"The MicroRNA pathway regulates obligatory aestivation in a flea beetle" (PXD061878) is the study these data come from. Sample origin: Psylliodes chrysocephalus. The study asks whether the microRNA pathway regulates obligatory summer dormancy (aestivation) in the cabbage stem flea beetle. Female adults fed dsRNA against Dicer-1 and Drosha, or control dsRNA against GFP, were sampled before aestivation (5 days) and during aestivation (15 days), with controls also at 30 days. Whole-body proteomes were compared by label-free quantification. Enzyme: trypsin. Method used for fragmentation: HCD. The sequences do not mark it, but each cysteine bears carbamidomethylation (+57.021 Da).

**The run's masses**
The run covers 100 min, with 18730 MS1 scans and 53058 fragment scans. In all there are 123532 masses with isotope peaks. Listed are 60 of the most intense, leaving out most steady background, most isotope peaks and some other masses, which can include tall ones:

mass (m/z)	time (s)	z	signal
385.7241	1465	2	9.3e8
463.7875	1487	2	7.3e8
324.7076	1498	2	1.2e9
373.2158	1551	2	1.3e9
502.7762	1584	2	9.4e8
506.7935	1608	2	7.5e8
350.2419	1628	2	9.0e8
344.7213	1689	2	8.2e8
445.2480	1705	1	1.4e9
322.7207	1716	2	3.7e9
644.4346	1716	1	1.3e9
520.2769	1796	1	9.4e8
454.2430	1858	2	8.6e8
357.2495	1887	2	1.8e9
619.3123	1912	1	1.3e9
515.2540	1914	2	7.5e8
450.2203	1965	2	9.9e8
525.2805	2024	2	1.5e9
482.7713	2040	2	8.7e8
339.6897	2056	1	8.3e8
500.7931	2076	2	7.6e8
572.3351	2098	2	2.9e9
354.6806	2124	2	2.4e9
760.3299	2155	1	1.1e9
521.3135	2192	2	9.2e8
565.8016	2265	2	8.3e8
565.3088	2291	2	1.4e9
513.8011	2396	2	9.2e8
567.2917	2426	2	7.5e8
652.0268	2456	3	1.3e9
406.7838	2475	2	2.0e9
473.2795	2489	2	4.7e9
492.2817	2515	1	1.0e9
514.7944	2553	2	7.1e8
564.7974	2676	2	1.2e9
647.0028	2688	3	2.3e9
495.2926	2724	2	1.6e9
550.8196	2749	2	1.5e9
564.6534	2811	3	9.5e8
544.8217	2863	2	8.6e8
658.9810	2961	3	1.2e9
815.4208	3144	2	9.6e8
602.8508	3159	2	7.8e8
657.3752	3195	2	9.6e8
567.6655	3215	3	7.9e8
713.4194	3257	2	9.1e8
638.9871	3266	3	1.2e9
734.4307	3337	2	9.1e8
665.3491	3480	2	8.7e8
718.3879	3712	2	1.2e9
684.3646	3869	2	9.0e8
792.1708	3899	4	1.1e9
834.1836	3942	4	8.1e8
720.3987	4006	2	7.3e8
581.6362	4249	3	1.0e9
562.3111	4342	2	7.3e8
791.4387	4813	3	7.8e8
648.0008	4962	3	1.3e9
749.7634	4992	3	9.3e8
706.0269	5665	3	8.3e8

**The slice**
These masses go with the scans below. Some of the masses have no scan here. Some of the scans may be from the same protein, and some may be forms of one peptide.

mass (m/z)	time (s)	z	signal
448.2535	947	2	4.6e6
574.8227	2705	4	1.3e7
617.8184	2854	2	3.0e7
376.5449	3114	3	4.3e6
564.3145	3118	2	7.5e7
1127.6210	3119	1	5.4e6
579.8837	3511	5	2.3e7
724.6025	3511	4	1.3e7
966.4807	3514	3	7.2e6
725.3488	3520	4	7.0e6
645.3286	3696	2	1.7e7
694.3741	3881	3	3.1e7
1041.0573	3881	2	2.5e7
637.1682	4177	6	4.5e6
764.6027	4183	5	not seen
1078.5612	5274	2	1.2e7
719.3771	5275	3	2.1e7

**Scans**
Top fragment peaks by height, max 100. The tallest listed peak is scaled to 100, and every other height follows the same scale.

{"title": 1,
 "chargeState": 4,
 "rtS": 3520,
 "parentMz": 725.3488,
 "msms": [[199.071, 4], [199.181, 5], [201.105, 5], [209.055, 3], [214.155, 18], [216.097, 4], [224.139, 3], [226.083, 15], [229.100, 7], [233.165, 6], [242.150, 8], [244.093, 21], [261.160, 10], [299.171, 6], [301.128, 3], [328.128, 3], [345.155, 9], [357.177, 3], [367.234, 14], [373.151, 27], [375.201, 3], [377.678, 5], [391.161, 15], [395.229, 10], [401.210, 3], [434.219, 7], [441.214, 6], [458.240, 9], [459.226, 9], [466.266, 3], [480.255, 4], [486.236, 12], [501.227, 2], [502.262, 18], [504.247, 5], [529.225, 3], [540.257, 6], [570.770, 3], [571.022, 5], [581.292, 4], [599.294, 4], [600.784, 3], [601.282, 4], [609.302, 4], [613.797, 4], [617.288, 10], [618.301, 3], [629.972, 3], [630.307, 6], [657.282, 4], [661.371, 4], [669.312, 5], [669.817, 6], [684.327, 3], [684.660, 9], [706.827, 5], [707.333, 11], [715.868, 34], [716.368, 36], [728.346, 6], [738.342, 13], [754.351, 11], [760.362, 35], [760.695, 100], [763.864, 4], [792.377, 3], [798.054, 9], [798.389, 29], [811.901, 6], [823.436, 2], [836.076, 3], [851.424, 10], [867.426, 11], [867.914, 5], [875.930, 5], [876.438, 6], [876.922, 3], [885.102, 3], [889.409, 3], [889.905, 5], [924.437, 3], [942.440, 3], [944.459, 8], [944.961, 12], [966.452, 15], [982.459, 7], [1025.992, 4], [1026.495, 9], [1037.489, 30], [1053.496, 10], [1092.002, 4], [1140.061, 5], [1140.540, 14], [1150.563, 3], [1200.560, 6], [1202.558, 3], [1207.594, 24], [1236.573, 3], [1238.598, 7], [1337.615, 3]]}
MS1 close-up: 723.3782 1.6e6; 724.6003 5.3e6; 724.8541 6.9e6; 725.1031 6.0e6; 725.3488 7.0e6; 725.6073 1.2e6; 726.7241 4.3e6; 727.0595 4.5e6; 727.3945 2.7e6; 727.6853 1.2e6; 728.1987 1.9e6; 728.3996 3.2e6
Matches: {"ENFLLPMYHQ(deam)VSVHFADLHDTPER with an M+2 precursor": "low", "ENFLLPMYHQVSVHFADLHDTPER with an M+3 precursor": "low"}
The extra dalton could be deamidation or an isotope peak.
From: Acetyl-CoA carboxylase (PSYICH_LOCUS350, A0A9P0CJ11)
Annotation, taking the likeliest candidate: 401.210 is y3, 502.262 is y4, 617.288 is y5, 754.351 is y6, 377.678 is y6++, 867.426 is y7, 434.219 is y7++, 982.459 is y8, 1053.496 is y9, 1200.560 is y10, 600.784 is y10++, 1337.615 is y11, 669.312 is y11++, 811.901 is y14++, 876.438 is y15++, 944.961 is y16++, 630.307 is y16+++, 1026.495 is y17++, 684.660 is y17+++, 1092.002 is y18++, 728.346 is y18+++, 798.389 is y20+++, 836.076 is y21+++, 885.102 is y22+++, 244.093 is b2, 391.161 is b3, 504.247 is b4, 1140.540 is b19++, 760.695 is b19+++, 867.914 is y15-NH3++, 226.083 is b2-H2O, 373.151 is b3-H2O, 486.236 is b4-H2O, 216.097 is a2, 201.105 is PM-CO internal, 229.100 is PM internal, 233.165 is FL-CO internal, 261.160 is FL internal, 301.128 is YH internal, 375.201 is NFL internal, 529.225 is PMYH internal, 601.282 is y10++ isotope, 669.817 is y11++ isotope

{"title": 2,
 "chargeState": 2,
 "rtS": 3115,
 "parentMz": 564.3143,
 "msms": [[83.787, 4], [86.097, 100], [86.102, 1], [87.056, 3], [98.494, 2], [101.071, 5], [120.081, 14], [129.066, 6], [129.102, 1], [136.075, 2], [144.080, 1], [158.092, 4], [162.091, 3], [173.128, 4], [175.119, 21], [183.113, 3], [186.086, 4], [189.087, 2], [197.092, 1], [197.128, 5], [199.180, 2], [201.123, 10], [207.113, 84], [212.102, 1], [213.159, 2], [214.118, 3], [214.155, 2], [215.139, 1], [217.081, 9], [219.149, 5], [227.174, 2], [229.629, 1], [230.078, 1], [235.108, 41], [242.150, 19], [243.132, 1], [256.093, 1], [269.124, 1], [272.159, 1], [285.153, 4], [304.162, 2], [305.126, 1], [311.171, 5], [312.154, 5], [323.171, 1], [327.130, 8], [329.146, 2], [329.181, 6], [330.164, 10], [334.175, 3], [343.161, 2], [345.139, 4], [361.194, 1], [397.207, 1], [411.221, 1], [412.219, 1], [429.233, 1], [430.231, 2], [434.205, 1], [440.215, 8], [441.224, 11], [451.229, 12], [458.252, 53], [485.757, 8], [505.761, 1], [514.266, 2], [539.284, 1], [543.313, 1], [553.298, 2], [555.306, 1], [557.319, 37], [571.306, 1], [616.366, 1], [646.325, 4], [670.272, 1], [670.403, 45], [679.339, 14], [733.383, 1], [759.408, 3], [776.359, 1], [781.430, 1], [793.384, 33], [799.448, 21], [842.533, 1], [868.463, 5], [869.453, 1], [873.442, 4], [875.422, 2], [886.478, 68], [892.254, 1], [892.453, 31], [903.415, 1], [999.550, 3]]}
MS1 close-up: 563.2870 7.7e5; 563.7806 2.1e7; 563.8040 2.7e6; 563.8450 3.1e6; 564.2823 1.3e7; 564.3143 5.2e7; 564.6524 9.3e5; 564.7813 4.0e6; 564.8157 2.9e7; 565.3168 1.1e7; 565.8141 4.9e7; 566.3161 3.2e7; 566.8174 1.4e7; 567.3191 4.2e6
Matches: {"GAISEIVPWR": "high"}
From: Acetyl-CoA carboxylase (PSYICH_LOCUS350, A0A9P0CJ11)
Annotation: 175.119 is y1, 361.194 is y2, 458.252 is y3, 557.319 is y4, 670.403 is y5, 799.448 is y6, 886.478 is y7, 999.550 is y8, 129.066 is b2, 242.150 is b3, 329.181 is b4, 571.306 is b6, 158.092 is y1-NH3, 441.224 is y3-NH3, 781.430 is y6-H2O, 868.463 is y7-H2O, 869.453 is y7-NH3, 311.171 is b4-H2O, 440.215 is b5-H2O, 553.298 is b6-H2O, 101.071 is a2, 214.155 is a3, 543.313 is a6, 555.306 is precursor-H2O++, 173.128 is IS-CO internal, 183.113 is IS-H2O internal, 189.087 is SE-CO internal, 197.128 is VP internal, 201.123 is IS internal, 213.159 is IV internal, 215.139 is EI-CO internal, 217.081 is SE internal, 243.132 is EI internal, 272.159 is AIS internal, 312.154 is ISE-H2O internal, 330.164 is ISE internal, 429.233 is SEIV internal, 86.097 is Imm-L/I

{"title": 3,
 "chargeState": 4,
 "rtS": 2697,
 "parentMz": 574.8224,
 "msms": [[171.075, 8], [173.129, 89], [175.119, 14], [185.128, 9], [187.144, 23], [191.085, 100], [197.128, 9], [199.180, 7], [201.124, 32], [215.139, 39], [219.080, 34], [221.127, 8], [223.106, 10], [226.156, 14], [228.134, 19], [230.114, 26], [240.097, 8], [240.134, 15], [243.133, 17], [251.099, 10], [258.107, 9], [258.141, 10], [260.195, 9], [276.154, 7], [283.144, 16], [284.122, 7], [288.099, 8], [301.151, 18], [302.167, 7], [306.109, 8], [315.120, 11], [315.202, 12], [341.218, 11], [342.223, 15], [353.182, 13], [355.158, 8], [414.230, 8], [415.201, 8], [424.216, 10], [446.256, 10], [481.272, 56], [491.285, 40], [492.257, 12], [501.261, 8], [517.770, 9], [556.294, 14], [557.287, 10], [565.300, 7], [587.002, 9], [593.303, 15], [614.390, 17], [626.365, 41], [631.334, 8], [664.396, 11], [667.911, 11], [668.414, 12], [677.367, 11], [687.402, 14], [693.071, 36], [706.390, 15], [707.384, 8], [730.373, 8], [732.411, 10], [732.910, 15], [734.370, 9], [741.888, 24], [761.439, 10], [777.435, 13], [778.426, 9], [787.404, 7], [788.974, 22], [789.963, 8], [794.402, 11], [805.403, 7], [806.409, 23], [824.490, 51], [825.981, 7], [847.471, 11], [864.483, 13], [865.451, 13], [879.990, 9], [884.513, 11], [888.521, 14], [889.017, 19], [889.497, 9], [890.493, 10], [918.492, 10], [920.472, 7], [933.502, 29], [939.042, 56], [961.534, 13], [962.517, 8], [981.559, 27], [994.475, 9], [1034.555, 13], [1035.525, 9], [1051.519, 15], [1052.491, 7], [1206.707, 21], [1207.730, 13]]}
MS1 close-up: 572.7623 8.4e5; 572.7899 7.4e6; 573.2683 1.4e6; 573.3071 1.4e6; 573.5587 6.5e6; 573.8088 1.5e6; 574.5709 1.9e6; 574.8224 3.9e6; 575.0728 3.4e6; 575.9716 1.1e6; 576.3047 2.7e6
Matches: {"SMSITQAIEKPKPPEVLGLEK with an M+1 precursor": "high"}
From: Acetyl-CoA carboxylase (PSYICH_LOCUS350, A0A9P0CJ11)
Annotation: 276.154 is y2, 446.256 is y4, 884.513 is y8, 981.559 is y9, 491.285 is y9++, 1206.707 is y11, 667.911 is y12++, 788.974 is y14++, 824.490 is y15++, 888.521 is y16++, 939.042 is y17++, 626.365 is y17+++, 693.071 is y19+++, 219.080 is b2, 306.109 is b3, 706.390 is b13++, 258.141 is y2-H2O, 879.990 is y16-NH3++, 288.099 is b3-H2O, 191.085 is a2, 301.151 is TQA internal, 668.414 is y12++ isotope, 889.017 is y16++ isotope

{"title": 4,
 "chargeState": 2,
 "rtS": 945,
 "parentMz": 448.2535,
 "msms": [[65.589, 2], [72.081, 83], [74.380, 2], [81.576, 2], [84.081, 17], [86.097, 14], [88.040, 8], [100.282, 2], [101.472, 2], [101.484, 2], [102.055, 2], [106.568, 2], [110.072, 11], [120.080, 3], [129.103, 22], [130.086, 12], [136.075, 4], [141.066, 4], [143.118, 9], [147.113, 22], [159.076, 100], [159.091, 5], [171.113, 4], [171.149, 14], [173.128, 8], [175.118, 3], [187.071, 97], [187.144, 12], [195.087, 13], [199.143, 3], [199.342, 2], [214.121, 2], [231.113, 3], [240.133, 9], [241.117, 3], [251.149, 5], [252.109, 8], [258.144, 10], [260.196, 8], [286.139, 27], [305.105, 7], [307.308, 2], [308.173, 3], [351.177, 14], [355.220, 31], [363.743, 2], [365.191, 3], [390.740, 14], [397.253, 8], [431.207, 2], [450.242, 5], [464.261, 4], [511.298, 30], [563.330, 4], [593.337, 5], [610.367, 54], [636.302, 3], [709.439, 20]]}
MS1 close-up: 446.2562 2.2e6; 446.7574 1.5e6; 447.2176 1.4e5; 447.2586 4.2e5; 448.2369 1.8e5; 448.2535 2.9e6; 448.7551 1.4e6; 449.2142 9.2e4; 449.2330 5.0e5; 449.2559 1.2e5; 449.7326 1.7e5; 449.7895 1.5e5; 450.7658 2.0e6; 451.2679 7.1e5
Matches: {"DAVVNHIK": "high"}
From: Acetyl-CoA carboxylase (PSYICH_LOCUS350, A0A9P0CJ11)
Annotation: 147.113 is y1, 260.196 is y2, 397.253 is y3, 511.298 is y4, 610.367 is y5, 709.439 is y6, 355.220 is y6++, 390.740 is y7++, 187.071 is b2, 286.139 is b3, 636.302 is b6, 129.103 is y1-H2O, 130.086 is y1-NH3, 593.337 is y5-NH3, 88.040 is a1, 159.076 is a2, 258.144 is a3, 143.118 is AV-CO internal, 171.113 is AV internal, 171.149 is VV-CO internal, 199.143 is VV internal, 251.149 is HI internal, 252.109 is NH internal, 351.177 is VNH internal, 365.191 is NHI internal, 450.242 is VVNH internal, 464.261 is VNHI internal, 72.081 is Imm-V, 84.081 is Imm-K-NH3, 86.097 is Imm-L/I, 110.072 is Imm-H

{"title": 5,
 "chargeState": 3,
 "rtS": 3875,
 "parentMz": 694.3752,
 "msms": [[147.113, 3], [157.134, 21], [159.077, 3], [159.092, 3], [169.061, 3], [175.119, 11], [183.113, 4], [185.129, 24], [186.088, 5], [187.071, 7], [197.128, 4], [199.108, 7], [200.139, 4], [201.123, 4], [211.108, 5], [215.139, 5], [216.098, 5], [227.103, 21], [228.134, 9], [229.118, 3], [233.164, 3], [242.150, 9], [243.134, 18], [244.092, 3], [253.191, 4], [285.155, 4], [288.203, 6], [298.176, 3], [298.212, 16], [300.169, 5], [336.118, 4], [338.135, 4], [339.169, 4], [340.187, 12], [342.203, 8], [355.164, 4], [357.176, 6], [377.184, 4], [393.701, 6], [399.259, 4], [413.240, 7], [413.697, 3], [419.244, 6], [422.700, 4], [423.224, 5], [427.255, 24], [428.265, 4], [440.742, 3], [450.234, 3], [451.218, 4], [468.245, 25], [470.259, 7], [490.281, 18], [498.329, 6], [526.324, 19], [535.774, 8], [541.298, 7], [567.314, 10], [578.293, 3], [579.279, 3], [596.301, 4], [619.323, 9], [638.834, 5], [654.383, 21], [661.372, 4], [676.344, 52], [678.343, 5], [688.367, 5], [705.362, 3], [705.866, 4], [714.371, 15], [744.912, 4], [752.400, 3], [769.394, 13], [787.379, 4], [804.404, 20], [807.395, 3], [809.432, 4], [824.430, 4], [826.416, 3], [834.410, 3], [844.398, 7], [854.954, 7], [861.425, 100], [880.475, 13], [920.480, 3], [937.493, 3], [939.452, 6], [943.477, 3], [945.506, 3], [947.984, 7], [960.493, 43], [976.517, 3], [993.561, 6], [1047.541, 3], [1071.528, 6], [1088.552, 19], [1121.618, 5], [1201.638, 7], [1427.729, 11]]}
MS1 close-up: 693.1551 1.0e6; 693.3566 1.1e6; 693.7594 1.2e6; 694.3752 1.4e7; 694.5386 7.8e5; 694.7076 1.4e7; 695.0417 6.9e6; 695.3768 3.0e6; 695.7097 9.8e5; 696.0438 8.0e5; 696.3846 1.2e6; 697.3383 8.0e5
Matches: {"ALIEVQPEIQVGQGEAMLR": "high"}
From: Acetyl-CoA carboxylase (PSYICH_LOCUS350, A0A9P0CJ11)
Annotation: 175.119 is y1, 288.203 is y2, 419.244 is y3, 490.281 is y4, 619.323 is y5, 676.344 is y6, 804.404 is y7, 861.425 is y8, 960.493 is y9, 1088.552 is y10, 1201.638 is y11, 1427.729 is y13, 714.371 is y13++, 185.129 is b2, 298.212 is b3, 427.255 is b4, 526.324 is b5, 654.383 is b6, 880.475 is b8, 993.561 is b9, 1121.618 is b10, 787.379 is y7-NH3, 393.701 is y7-H2O++, 844.398 is y8-NH3, 422.700 is y8-NH3++, 1071.528 is y10-NH3, 535.774 is y10-H2O++, 705.362 is y13-H2O++, 769.394 is y14-H2O++, 157.134 is a2, 399.259 is a4, 498.329 is a5, 688.367 is precursor-H2O+++, 159.077 is GE-CO internal, 169.061 is GE-H2O internal, 186.088 is GQ internal, 187.071 is GE internal, 199.108 is PE-CO internal, 200.139 is VQ-CO internal, 201.123 is EV-CO internal, 211.108 is EV-H2O internal, 215.139 is IE-CO internal, 227.103 is PE internal, 228.134 is VQ internal, 229.118 is EV internal, 242.150 is IQ internal, 243.134 is IE internal, 285.155 is QVG internal, 339.169 is EVQ-H2O internal, 340.187 is PEI internal, 342.203 is IEV internal, 355.164 is QPE internal, 357.176 is EVQ internal, 468.245 is QPEI internal, 470.259 is IEVQ internal, 567.314 is PEIQV internal, 705.866 is y13-H2O++ isotope

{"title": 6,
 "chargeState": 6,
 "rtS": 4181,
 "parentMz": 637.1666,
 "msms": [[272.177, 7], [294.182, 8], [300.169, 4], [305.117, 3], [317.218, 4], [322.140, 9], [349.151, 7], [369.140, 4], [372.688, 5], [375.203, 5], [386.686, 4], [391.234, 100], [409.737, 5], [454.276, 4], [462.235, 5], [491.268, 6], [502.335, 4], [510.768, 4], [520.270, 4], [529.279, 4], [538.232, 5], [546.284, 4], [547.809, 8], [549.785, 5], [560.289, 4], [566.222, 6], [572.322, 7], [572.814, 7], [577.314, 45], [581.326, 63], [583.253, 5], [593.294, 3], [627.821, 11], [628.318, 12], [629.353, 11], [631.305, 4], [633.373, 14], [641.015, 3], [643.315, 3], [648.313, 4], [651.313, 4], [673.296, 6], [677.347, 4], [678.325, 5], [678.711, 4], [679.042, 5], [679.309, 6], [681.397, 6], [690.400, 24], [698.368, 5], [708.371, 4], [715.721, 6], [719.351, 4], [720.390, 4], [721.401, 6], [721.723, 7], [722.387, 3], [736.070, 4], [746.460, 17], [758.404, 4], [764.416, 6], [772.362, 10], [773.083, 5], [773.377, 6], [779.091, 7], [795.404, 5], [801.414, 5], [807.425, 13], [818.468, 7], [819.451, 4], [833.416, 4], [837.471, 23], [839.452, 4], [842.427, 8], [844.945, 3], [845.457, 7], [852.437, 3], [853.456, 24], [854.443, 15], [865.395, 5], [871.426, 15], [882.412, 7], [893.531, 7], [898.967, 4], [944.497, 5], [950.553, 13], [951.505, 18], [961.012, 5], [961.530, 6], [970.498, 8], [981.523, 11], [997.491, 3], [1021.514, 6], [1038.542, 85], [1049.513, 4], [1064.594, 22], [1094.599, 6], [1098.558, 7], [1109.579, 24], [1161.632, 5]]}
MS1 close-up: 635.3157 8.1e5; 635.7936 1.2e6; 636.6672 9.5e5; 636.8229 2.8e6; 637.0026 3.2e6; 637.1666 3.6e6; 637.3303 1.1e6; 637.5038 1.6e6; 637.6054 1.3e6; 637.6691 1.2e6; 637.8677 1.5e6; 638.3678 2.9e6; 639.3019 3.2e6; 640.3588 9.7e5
Matches: {"WDKNEVVVQWIEEQLSKPANESIIYHNIHAVK with an M+1 precursor": "medium", "WDKNEVVVQWIEEQ(deam)LSKPANESIIYHNIHAVK": "very low"}
The extra dalton could be deamidation or an isotope peak.
From: Acetyl-CoA carboxylase (PSYICH_LOCUS350, A0A9P0CJ11)
Annotation, taking the likeliest candidate: 317.218 is y3, 454.276 is y4, 681.397 is y6, 818.468 is y7, 409.737 is y7++, 981.523 is y8, 491.268 is y8++, 1094.599 is y9, 547.809 is y9++, 853.456 is y15++, 961.012 is y17++, 641.015 is y17+++, 678.711 is y18+++, 721.401 is y19+++, 764.416 is y20+++, 807.425 is y21+++, 673.296 is b5, 772.362 is b6, 386.686 is b6++, 871.426 is b7, 970.498 is b8, 1098.558 is b9, 549.785 is b9++, 844.945 is y15-NH3++, 679.042 is y18+++ isotope

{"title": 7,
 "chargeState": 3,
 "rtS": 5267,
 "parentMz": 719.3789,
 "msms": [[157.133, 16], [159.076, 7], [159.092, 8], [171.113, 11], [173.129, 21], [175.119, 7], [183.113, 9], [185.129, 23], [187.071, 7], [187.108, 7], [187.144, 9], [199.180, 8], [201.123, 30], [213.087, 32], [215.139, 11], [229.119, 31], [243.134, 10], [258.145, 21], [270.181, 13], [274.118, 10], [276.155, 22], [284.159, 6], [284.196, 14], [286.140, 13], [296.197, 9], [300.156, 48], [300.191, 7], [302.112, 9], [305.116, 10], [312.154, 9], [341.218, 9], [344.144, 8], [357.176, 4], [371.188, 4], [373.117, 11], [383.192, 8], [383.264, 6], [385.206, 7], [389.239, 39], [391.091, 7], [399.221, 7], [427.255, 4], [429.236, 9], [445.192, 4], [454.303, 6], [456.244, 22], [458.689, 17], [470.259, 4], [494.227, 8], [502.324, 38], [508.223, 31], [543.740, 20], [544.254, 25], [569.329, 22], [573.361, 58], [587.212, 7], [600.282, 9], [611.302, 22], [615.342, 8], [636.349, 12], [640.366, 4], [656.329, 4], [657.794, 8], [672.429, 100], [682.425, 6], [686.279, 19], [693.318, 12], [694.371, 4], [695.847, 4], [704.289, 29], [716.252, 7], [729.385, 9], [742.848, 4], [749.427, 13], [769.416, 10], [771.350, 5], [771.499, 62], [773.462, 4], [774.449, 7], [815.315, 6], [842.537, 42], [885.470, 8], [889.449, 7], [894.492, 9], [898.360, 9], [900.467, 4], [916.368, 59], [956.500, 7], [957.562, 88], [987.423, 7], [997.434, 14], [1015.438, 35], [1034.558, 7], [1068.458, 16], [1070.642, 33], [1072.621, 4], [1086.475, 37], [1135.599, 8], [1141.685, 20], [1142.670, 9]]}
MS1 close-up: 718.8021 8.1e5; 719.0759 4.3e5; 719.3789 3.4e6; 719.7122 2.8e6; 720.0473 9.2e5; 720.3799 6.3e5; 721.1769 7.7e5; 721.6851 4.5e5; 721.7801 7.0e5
Matches: {"VTLDDCPDVALDAVVAIIEK": "high"}
From: Acetyl-CoA carboxylase (PSYICH_LOCUS350, A0A9P0CJ11)
Annotation: 276.155 is y2, 389.239 is y3, 502.324 is y4, 573.361 is y5, 672.429 is y6, 771.499 is y7, 842.537 is y8, 957.562 is y9, 1070.642 is y10, 1141.685 is y11, 201.123 is b2, 429.236 is b4, 544.254 is b5, 704.289 is b6, 916.368 is b8, 1015.438 is b9, 1086.475 is b10, 258.145 is y2-H2O, 183.113 is b2-H2O, 296.197 is b3-H2O, 686.279 is b6-H2O, 898.360 is b8-H2O, 997.434 is b9-H2O, 1068.458 is b10-H2O, 173.129 is a2, 157.133 is AL-CO internal, 159.076 is DA-CO internal, 171.113 is VA internal, 185.129 is AL internal, 187.071 is DA internal, 187.144 is TL-CO internal, 213.087 is PD internal, 215.139 is TL internal, 229.119 is LD internal, 243.134 is IE internal, 270.181 is AVV internal, 284.196 is VAL internal, 286.140 is DVA internal, 300.156 is ALD internal, 312.154 is PDV internal, 341.218 is AVVA internal, 344.144 is LDD internal, 373.117 is DCP internal, 383.192 is PDVA internal, 383.264 is VVAI internal, 385.206 is DAVV internal, 391.091 is DDC internal, 399.221 is DVAL internal, 427.255 is AIIE internal, 445.192 is TLDD internal, 611.302 is PDVALD internal

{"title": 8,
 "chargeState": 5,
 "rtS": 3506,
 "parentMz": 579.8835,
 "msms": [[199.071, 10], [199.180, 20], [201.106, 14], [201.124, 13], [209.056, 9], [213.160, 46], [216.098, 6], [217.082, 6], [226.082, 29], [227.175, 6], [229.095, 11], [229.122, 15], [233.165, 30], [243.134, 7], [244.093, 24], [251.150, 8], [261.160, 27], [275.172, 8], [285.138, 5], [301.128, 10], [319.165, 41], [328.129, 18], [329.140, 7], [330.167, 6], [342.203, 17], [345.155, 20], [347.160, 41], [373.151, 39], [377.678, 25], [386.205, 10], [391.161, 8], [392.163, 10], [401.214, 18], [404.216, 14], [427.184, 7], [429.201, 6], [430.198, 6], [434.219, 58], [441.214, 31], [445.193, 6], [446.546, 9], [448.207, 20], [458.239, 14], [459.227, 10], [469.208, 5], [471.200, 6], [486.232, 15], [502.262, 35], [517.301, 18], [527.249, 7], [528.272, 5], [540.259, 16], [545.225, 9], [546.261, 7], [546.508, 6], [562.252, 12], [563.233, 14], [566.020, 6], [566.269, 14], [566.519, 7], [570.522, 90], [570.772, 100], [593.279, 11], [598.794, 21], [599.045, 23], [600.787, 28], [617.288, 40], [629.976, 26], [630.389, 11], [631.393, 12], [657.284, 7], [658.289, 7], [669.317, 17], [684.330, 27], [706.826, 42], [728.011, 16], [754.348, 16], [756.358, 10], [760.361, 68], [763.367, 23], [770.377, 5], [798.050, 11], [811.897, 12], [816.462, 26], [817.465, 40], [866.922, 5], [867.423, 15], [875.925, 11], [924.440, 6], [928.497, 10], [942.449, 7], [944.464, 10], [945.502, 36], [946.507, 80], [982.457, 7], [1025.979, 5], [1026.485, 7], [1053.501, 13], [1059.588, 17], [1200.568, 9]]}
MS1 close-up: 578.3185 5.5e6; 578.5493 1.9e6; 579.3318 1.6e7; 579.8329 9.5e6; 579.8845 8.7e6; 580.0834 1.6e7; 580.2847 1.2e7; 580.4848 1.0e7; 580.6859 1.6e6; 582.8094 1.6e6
Matches: {"ENFLLPMYHQVSVHFADLHDTPER": "high"}
From: Acetyl-CoA carboxylase (PSYICH_LOCUS350, A0A9P0CJ11)
Annotation: 401.214 is y3, 502.262 is y4, 617.288 is y5, 754.348 is y6, 377.678 is y6++, 867.423 is y7, 434.219 is y7++, 982.457 is y8, 1053.501 is y9, 527.249 is y9++, 1200.568 is y10, 600.787 is y10++, 669.317 is y11++, 446.546 is y11+++, 811.897 is y14++, 875.925 is y15++, 944.464 is y16++, 629.976 is y16+++, 1025.979 is y17++, 684.330 is y17+++, 728.011 is y18+++, 798.050 is y20+++, 244.093 is b2, 391.161 is b3, 866.922 is y15-H2O++, 226.082 is b2-H2O, 373.151 is b3-H2O, 486.232 is b4-H2O, 216.098 is a2, 392.163 is PMY internal, 471.200 is HFAD internal, 657.284 is PMYHQ internal, 1026.485 is y17++ isotope
Probably mixed in: VLEWLIEQK, charge 2, m/z 579.33; its peaks: 213.160 is b2, 275.172 is y2, 342.203 is b3, 404.216 is y3, 517.301 is y4, 816.462 is y6, 945.502 is y7

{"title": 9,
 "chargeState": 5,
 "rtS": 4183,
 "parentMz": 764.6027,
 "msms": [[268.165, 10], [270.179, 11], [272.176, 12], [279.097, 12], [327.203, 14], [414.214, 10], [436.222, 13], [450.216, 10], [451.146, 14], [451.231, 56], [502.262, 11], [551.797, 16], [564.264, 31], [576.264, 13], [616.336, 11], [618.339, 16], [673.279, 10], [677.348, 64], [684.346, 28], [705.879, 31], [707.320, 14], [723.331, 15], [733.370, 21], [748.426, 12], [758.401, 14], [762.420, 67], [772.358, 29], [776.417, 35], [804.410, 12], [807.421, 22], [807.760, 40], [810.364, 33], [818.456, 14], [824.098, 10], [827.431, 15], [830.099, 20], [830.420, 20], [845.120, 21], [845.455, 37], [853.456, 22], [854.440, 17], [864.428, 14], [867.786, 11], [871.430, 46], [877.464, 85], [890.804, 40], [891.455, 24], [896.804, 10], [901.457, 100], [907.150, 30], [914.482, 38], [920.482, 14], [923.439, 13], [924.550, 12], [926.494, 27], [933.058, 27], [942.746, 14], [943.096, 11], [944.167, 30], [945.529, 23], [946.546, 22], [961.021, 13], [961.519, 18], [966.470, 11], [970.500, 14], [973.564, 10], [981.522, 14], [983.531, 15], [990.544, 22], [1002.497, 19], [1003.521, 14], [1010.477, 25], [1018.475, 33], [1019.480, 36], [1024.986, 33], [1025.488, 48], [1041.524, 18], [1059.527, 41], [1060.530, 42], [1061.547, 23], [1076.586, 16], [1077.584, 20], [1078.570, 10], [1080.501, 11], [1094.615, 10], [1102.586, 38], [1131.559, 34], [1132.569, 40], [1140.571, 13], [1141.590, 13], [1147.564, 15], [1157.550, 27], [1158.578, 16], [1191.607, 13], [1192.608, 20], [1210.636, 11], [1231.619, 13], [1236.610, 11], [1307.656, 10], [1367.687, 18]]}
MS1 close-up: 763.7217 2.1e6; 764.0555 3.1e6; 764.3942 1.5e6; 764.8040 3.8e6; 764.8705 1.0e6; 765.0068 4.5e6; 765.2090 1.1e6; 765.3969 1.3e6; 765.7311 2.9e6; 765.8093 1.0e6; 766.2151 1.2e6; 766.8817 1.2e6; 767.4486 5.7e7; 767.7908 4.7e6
Matches: {"WDKNEVVVQWIEEQLSKPANESIIYHNIHAVK with an M+2 precursor": "fairly high"}
From: Acetyl-CoA carboxylase (PSYICH_LOCUS350, A0A9P0CJ11)
Annotation: 818.456 is y7, 981.522 is y8, 1094.615 is y9, 853.456 is y15++, 961.021 is y17++, 1210.636 is y21++, 807.421 is y21+++, 845.120 is y22+++, 907.150 is y23+++, 772.358 is b6, 871.430 is b7, 436.222 is b7++, 970.500 is b8, 1140.571 is b19++, 1077.584 is y9-NH3, 807.760 is y21+++ isotope, 845.455 is y22+++ isotope, 961.519 is y17++ isotope

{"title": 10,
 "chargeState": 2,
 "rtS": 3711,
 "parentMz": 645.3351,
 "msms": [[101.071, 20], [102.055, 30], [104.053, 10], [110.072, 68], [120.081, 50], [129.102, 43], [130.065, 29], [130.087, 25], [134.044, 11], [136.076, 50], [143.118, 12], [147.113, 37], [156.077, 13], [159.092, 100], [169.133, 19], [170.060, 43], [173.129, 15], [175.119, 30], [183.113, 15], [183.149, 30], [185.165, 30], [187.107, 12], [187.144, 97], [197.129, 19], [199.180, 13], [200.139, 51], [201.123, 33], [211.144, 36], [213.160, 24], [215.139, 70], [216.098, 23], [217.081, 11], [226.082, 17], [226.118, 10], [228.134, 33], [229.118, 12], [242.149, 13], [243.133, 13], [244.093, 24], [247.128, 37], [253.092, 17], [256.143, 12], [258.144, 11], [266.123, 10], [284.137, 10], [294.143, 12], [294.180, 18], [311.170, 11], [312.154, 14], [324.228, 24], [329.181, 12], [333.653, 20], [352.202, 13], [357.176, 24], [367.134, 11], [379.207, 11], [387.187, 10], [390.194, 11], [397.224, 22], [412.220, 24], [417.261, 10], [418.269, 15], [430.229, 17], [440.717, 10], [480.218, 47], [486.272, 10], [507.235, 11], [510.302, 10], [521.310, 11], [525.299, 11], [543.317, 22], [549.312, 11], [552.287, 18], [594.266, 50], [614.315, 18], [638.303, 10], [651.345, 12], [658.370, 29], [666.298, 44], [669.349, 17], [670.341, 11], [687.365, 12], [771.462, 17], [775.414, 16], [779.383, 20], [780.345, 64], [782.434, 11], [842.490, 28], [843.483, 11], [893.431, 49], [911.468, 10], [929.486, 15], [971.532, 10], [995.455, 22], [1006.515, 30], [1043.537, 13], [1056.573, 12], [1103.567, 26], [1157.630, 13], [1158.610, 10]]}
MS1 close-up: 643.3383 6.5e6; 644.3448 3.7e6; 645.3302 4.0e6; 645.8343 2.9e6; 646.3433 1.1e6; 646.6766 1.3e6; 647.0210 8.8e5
Matches: {"TLSQLGSLENID": "high"}
From: Acetyl-CoA carboxylase (PSYICH_LOCUS350, A0A9P0CJ11)
Annotation: 134.044 is y1, 247.128 is y2, 215.139 is b2, 430.229 is b4, 543.317 is b5, 687.365 is b7, 929.486 is b9, 1043.537 is b10, 229.118 is y2-H2O, 197.129 is b2-H2O, 412.220 is b4-H2O, 525.299 is b5-H2O, 669.349 is b7-H2O, 670.341 is b7-NH3, 782.434 is b8-H2O, 187.144 is a2, 101.071 is Imm-Q, 102.055 is Imm-E

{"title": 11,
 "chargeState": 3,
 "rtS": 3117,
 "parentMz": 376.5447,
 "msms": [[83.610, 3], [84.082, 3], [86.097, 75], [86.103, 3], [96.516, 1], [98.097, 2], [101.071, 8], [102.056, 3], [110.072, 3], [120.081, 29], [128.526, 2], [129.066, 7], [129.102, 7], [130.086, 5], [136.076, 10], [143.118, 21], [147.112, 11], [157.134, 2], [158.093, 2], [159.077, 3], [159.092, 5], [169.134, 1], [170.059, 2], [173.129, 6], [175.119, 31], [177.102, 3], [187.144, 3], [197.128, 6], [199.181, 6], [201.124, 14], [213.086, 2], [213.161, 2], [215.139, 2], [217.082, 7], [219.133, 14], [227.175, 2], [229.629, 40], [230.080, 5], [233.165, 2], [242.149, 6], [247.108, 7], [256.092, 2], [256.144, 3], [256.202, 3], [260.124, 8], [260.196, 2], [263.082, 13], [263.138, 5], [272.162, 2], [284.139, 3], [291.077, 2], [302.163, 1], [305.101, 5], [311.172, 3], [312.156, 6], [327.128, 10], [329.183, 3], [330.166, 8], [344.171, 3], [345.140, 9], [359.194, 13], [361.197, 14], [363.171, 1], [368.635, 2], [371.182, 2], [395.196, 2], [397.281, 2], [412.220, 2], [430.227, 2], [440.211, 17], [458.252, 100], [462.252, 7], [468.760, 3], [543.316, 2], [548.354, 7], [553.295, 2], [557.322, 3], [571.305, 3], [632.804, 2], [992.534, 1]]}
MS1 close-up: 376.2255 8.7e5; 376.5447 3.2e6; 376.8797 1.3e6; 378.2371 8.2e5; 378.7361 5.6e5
The same neutral mass as scan 2, in a different charge state and at about the same time. The peaks in common include that scan's b2, b3, b4, b6, y1, y2, y3 and y4.
Matches: {"GAISEIVPWR": "high"}
From: Acetyl-CoA carboxylase (PSYICH_LOCUS350, A0A9P0CJ11)
Annotation: 175.119 is y1, 361.197 is y2, 458.252 is y3, 229.629 is y3++, 557.322 is y4, 129.066 is b2, 242.149 is b3, 329.183 is b4, 571.305 is b6, 158.093 is y1-NH3, 344.171 is y2-NH3, 311.172 is b4-H2O, 440.211 is b5-H2O, 553.295 is b6-H2O, 101.071 is a2, 543.316 is a6, 169.134 is VP-CO internal, 173.129 is IS-CO internal, 197.128 is VP internal, 201.124 is IS internal, 213.161 is IV internal, 217.082 is SE internal, 256.144 is PW-CO internal, 272.162 is AIS internal, 284.139 is PW internal, 312.156 is ISE-H2O internal, 330.166 is ISE internal, 86.097 is Imm-L/I, 102.056 is Imm-E, 159.092 is Imm-W

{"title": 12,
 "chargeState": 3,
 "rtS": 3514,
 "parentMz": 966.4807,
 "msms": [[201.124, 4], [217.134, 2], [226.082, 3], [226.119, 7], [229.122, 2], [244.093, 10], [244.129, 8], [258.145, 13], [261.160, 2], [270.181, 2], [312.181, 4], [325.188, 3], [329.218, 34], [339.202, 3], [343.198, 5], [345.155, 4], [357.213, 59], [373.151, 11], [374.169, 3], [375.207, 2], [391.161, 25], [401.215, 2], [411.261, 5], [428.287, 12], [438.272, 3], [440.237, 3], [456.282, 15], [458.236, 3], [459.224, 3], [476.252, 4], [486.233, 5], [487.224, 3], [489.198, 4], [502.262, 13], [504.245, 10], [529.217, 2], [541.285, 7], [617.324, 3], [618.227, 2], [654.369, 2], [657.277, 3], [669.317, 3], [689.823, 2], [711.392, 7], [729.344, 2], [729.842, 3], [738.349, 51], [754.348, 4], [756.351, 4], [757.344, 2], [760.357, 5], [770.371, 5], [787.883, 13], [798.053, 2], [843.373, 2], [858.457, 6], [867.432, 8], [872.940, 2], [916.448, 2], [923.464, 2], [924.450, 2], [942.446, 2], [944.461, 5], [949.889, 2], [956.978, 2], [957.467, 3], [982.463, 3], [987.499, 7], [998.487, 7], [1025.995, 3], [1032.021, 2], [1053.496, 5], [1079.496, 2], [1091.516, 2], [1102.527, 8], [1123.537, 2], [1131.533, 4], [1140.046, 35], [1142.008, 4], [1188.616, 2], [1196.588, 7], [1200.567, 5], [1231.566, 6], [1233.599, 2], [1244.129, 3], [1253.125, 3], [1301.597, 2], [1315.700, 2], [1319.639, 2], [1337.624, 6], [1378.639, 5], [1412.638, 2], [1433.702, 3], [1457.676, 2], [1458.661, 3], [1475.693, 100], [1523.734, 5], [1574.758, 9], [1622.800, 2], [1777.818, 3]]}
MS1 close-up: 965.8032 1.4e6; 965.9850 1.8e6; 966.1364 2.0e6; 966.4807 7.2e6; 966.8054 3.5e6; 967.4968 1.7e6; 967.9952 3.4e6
Matches: {"ENFLLPMYHQVSVHFADLHDTPER with an M+2 precursor": "fairly high"}
From: Acetyl-CoA carboxylase (PSYICH_LOCUS350, A0A9P0CJ11)
Annotation: 401.215 is y3, 502.262 is y4, 754.348 is y6, 867.432 is y7, 982.463 is y8, 1053.496 is y9, 1200.567 is y10, 1337.624 is y11, 669.317 is y11++, 1523.734 is y13, 1622.800 is y14, 944.461 is y16++, 1025.995 is y17++, 1091.516 is y18++, 1196.588 is y20++, 1253.125 is y21++, 244.093 is b2, 391.161 is b3, 504.245 is b4, 617.324 is b5, 957.467 is b16++, 1140.046 is b19++, 1244.129 is y21-H2O++, 226.082 is b2-H2O, 373.151 is b3-H2O, 486.233 is b4-H2O, 487.224 is b4-NH3, 1131.533 is b19-NH3++, 476.252 is a4, 756.351 is PMYHQV internal

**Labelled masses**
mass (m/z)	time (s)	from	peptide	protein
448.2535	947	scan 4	DAVVNHIK	Acetyl-CoA carboxylase (A0A9P0CJ11)
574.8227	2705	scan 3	SMSITQAIEKPKPPEVLGLEK with an M+1 precursor	Acetyl-CoA carboxylase (A0A9P0CJ11)
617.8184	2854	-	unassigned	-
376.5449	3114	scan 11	GAISEIVPWR	Acetyl-CoA carboxylase (A0A9P0CJ11)
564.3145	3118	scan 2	GAISEIVPWR	Acetyl-CoA carboxylase (A0A9P0CJ11)
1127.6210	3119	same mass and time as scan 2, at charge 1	GAISEIVPWR	Acetyl-CoA carboxylase (A0A9P0CJ11)
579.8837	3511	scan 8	ENFLLPMYHQVSVHFADLHDTPER	Acetyl-CoA carboxylase (A0A9P0CJ11)
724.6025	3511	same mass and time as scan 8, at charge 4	ENFLLPMYHQVSVHFADLHDTPER	Acetyl-CoA carboxylase (A0A9P0CJ11)
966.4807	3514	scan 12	ENFLLPMYHQVSVHFADLHDTPER with an M+2 precursor	Acetyl-CoA carboxylase (A0A9P0CJ11)
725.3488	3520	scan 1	ENFLLPMYHQ(deam)VSVHFADLHDTPER with an M+2 precursor (uncertain)	Acetyl-CoA carboxylase (A0A9P0CJ11)
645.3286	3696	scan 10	TLSQLGSLENID	Acetyl-CoA carboxylase (A0A9P0CJ11)
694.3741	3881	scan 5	ALIEVQPEIQVGQGEAMLR	Acetyl-CoA carboxylase (A0A9P0CJ11)
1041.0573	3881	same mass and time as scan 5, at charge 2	ALIEVQPEIQVGQGEAMLR	Acetyl-CoA carboxylase (A0A9P0CJ11)
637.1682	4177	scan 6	WDKNEVVVQWIEEQLSKPANESIIYHNIHAVK with an M+1 precursor (uncertain)	Acetyl-CoA carboxylase (A0A9P0CJ11)
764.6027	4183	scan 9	WDKNEVVVQWIEEQLSKPANESIIYHNIHAVK with an M+2 precursor	Acetyl-CoA carboxylase (A0A9P0CJ11)
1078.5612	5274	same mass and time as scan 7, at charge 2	VTLDDCPDVALDAVVAIIEK	Acetyl-CoA carboxylase (A0A9P0CJ11)
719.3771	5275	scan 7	VTLDDCPDVALDAVVAIIEK	Acetyl-CoA carboxylase (A0A9P0CJ11)

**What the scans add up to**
- Scans 1, 2, 3, 4, 5, 6, 7, 8, 9, 10, 11 and 12: 8 peptides of Acetyl-CoA carboxylase (PSYICH_LOCUS350, A0A9P0CJ11). These scans cover residues 2243-2263, 2269-2292, 2297-2306, 2328-2346, 2361-2392, 2394-2421 and 2433-2444 of its 2444 residues.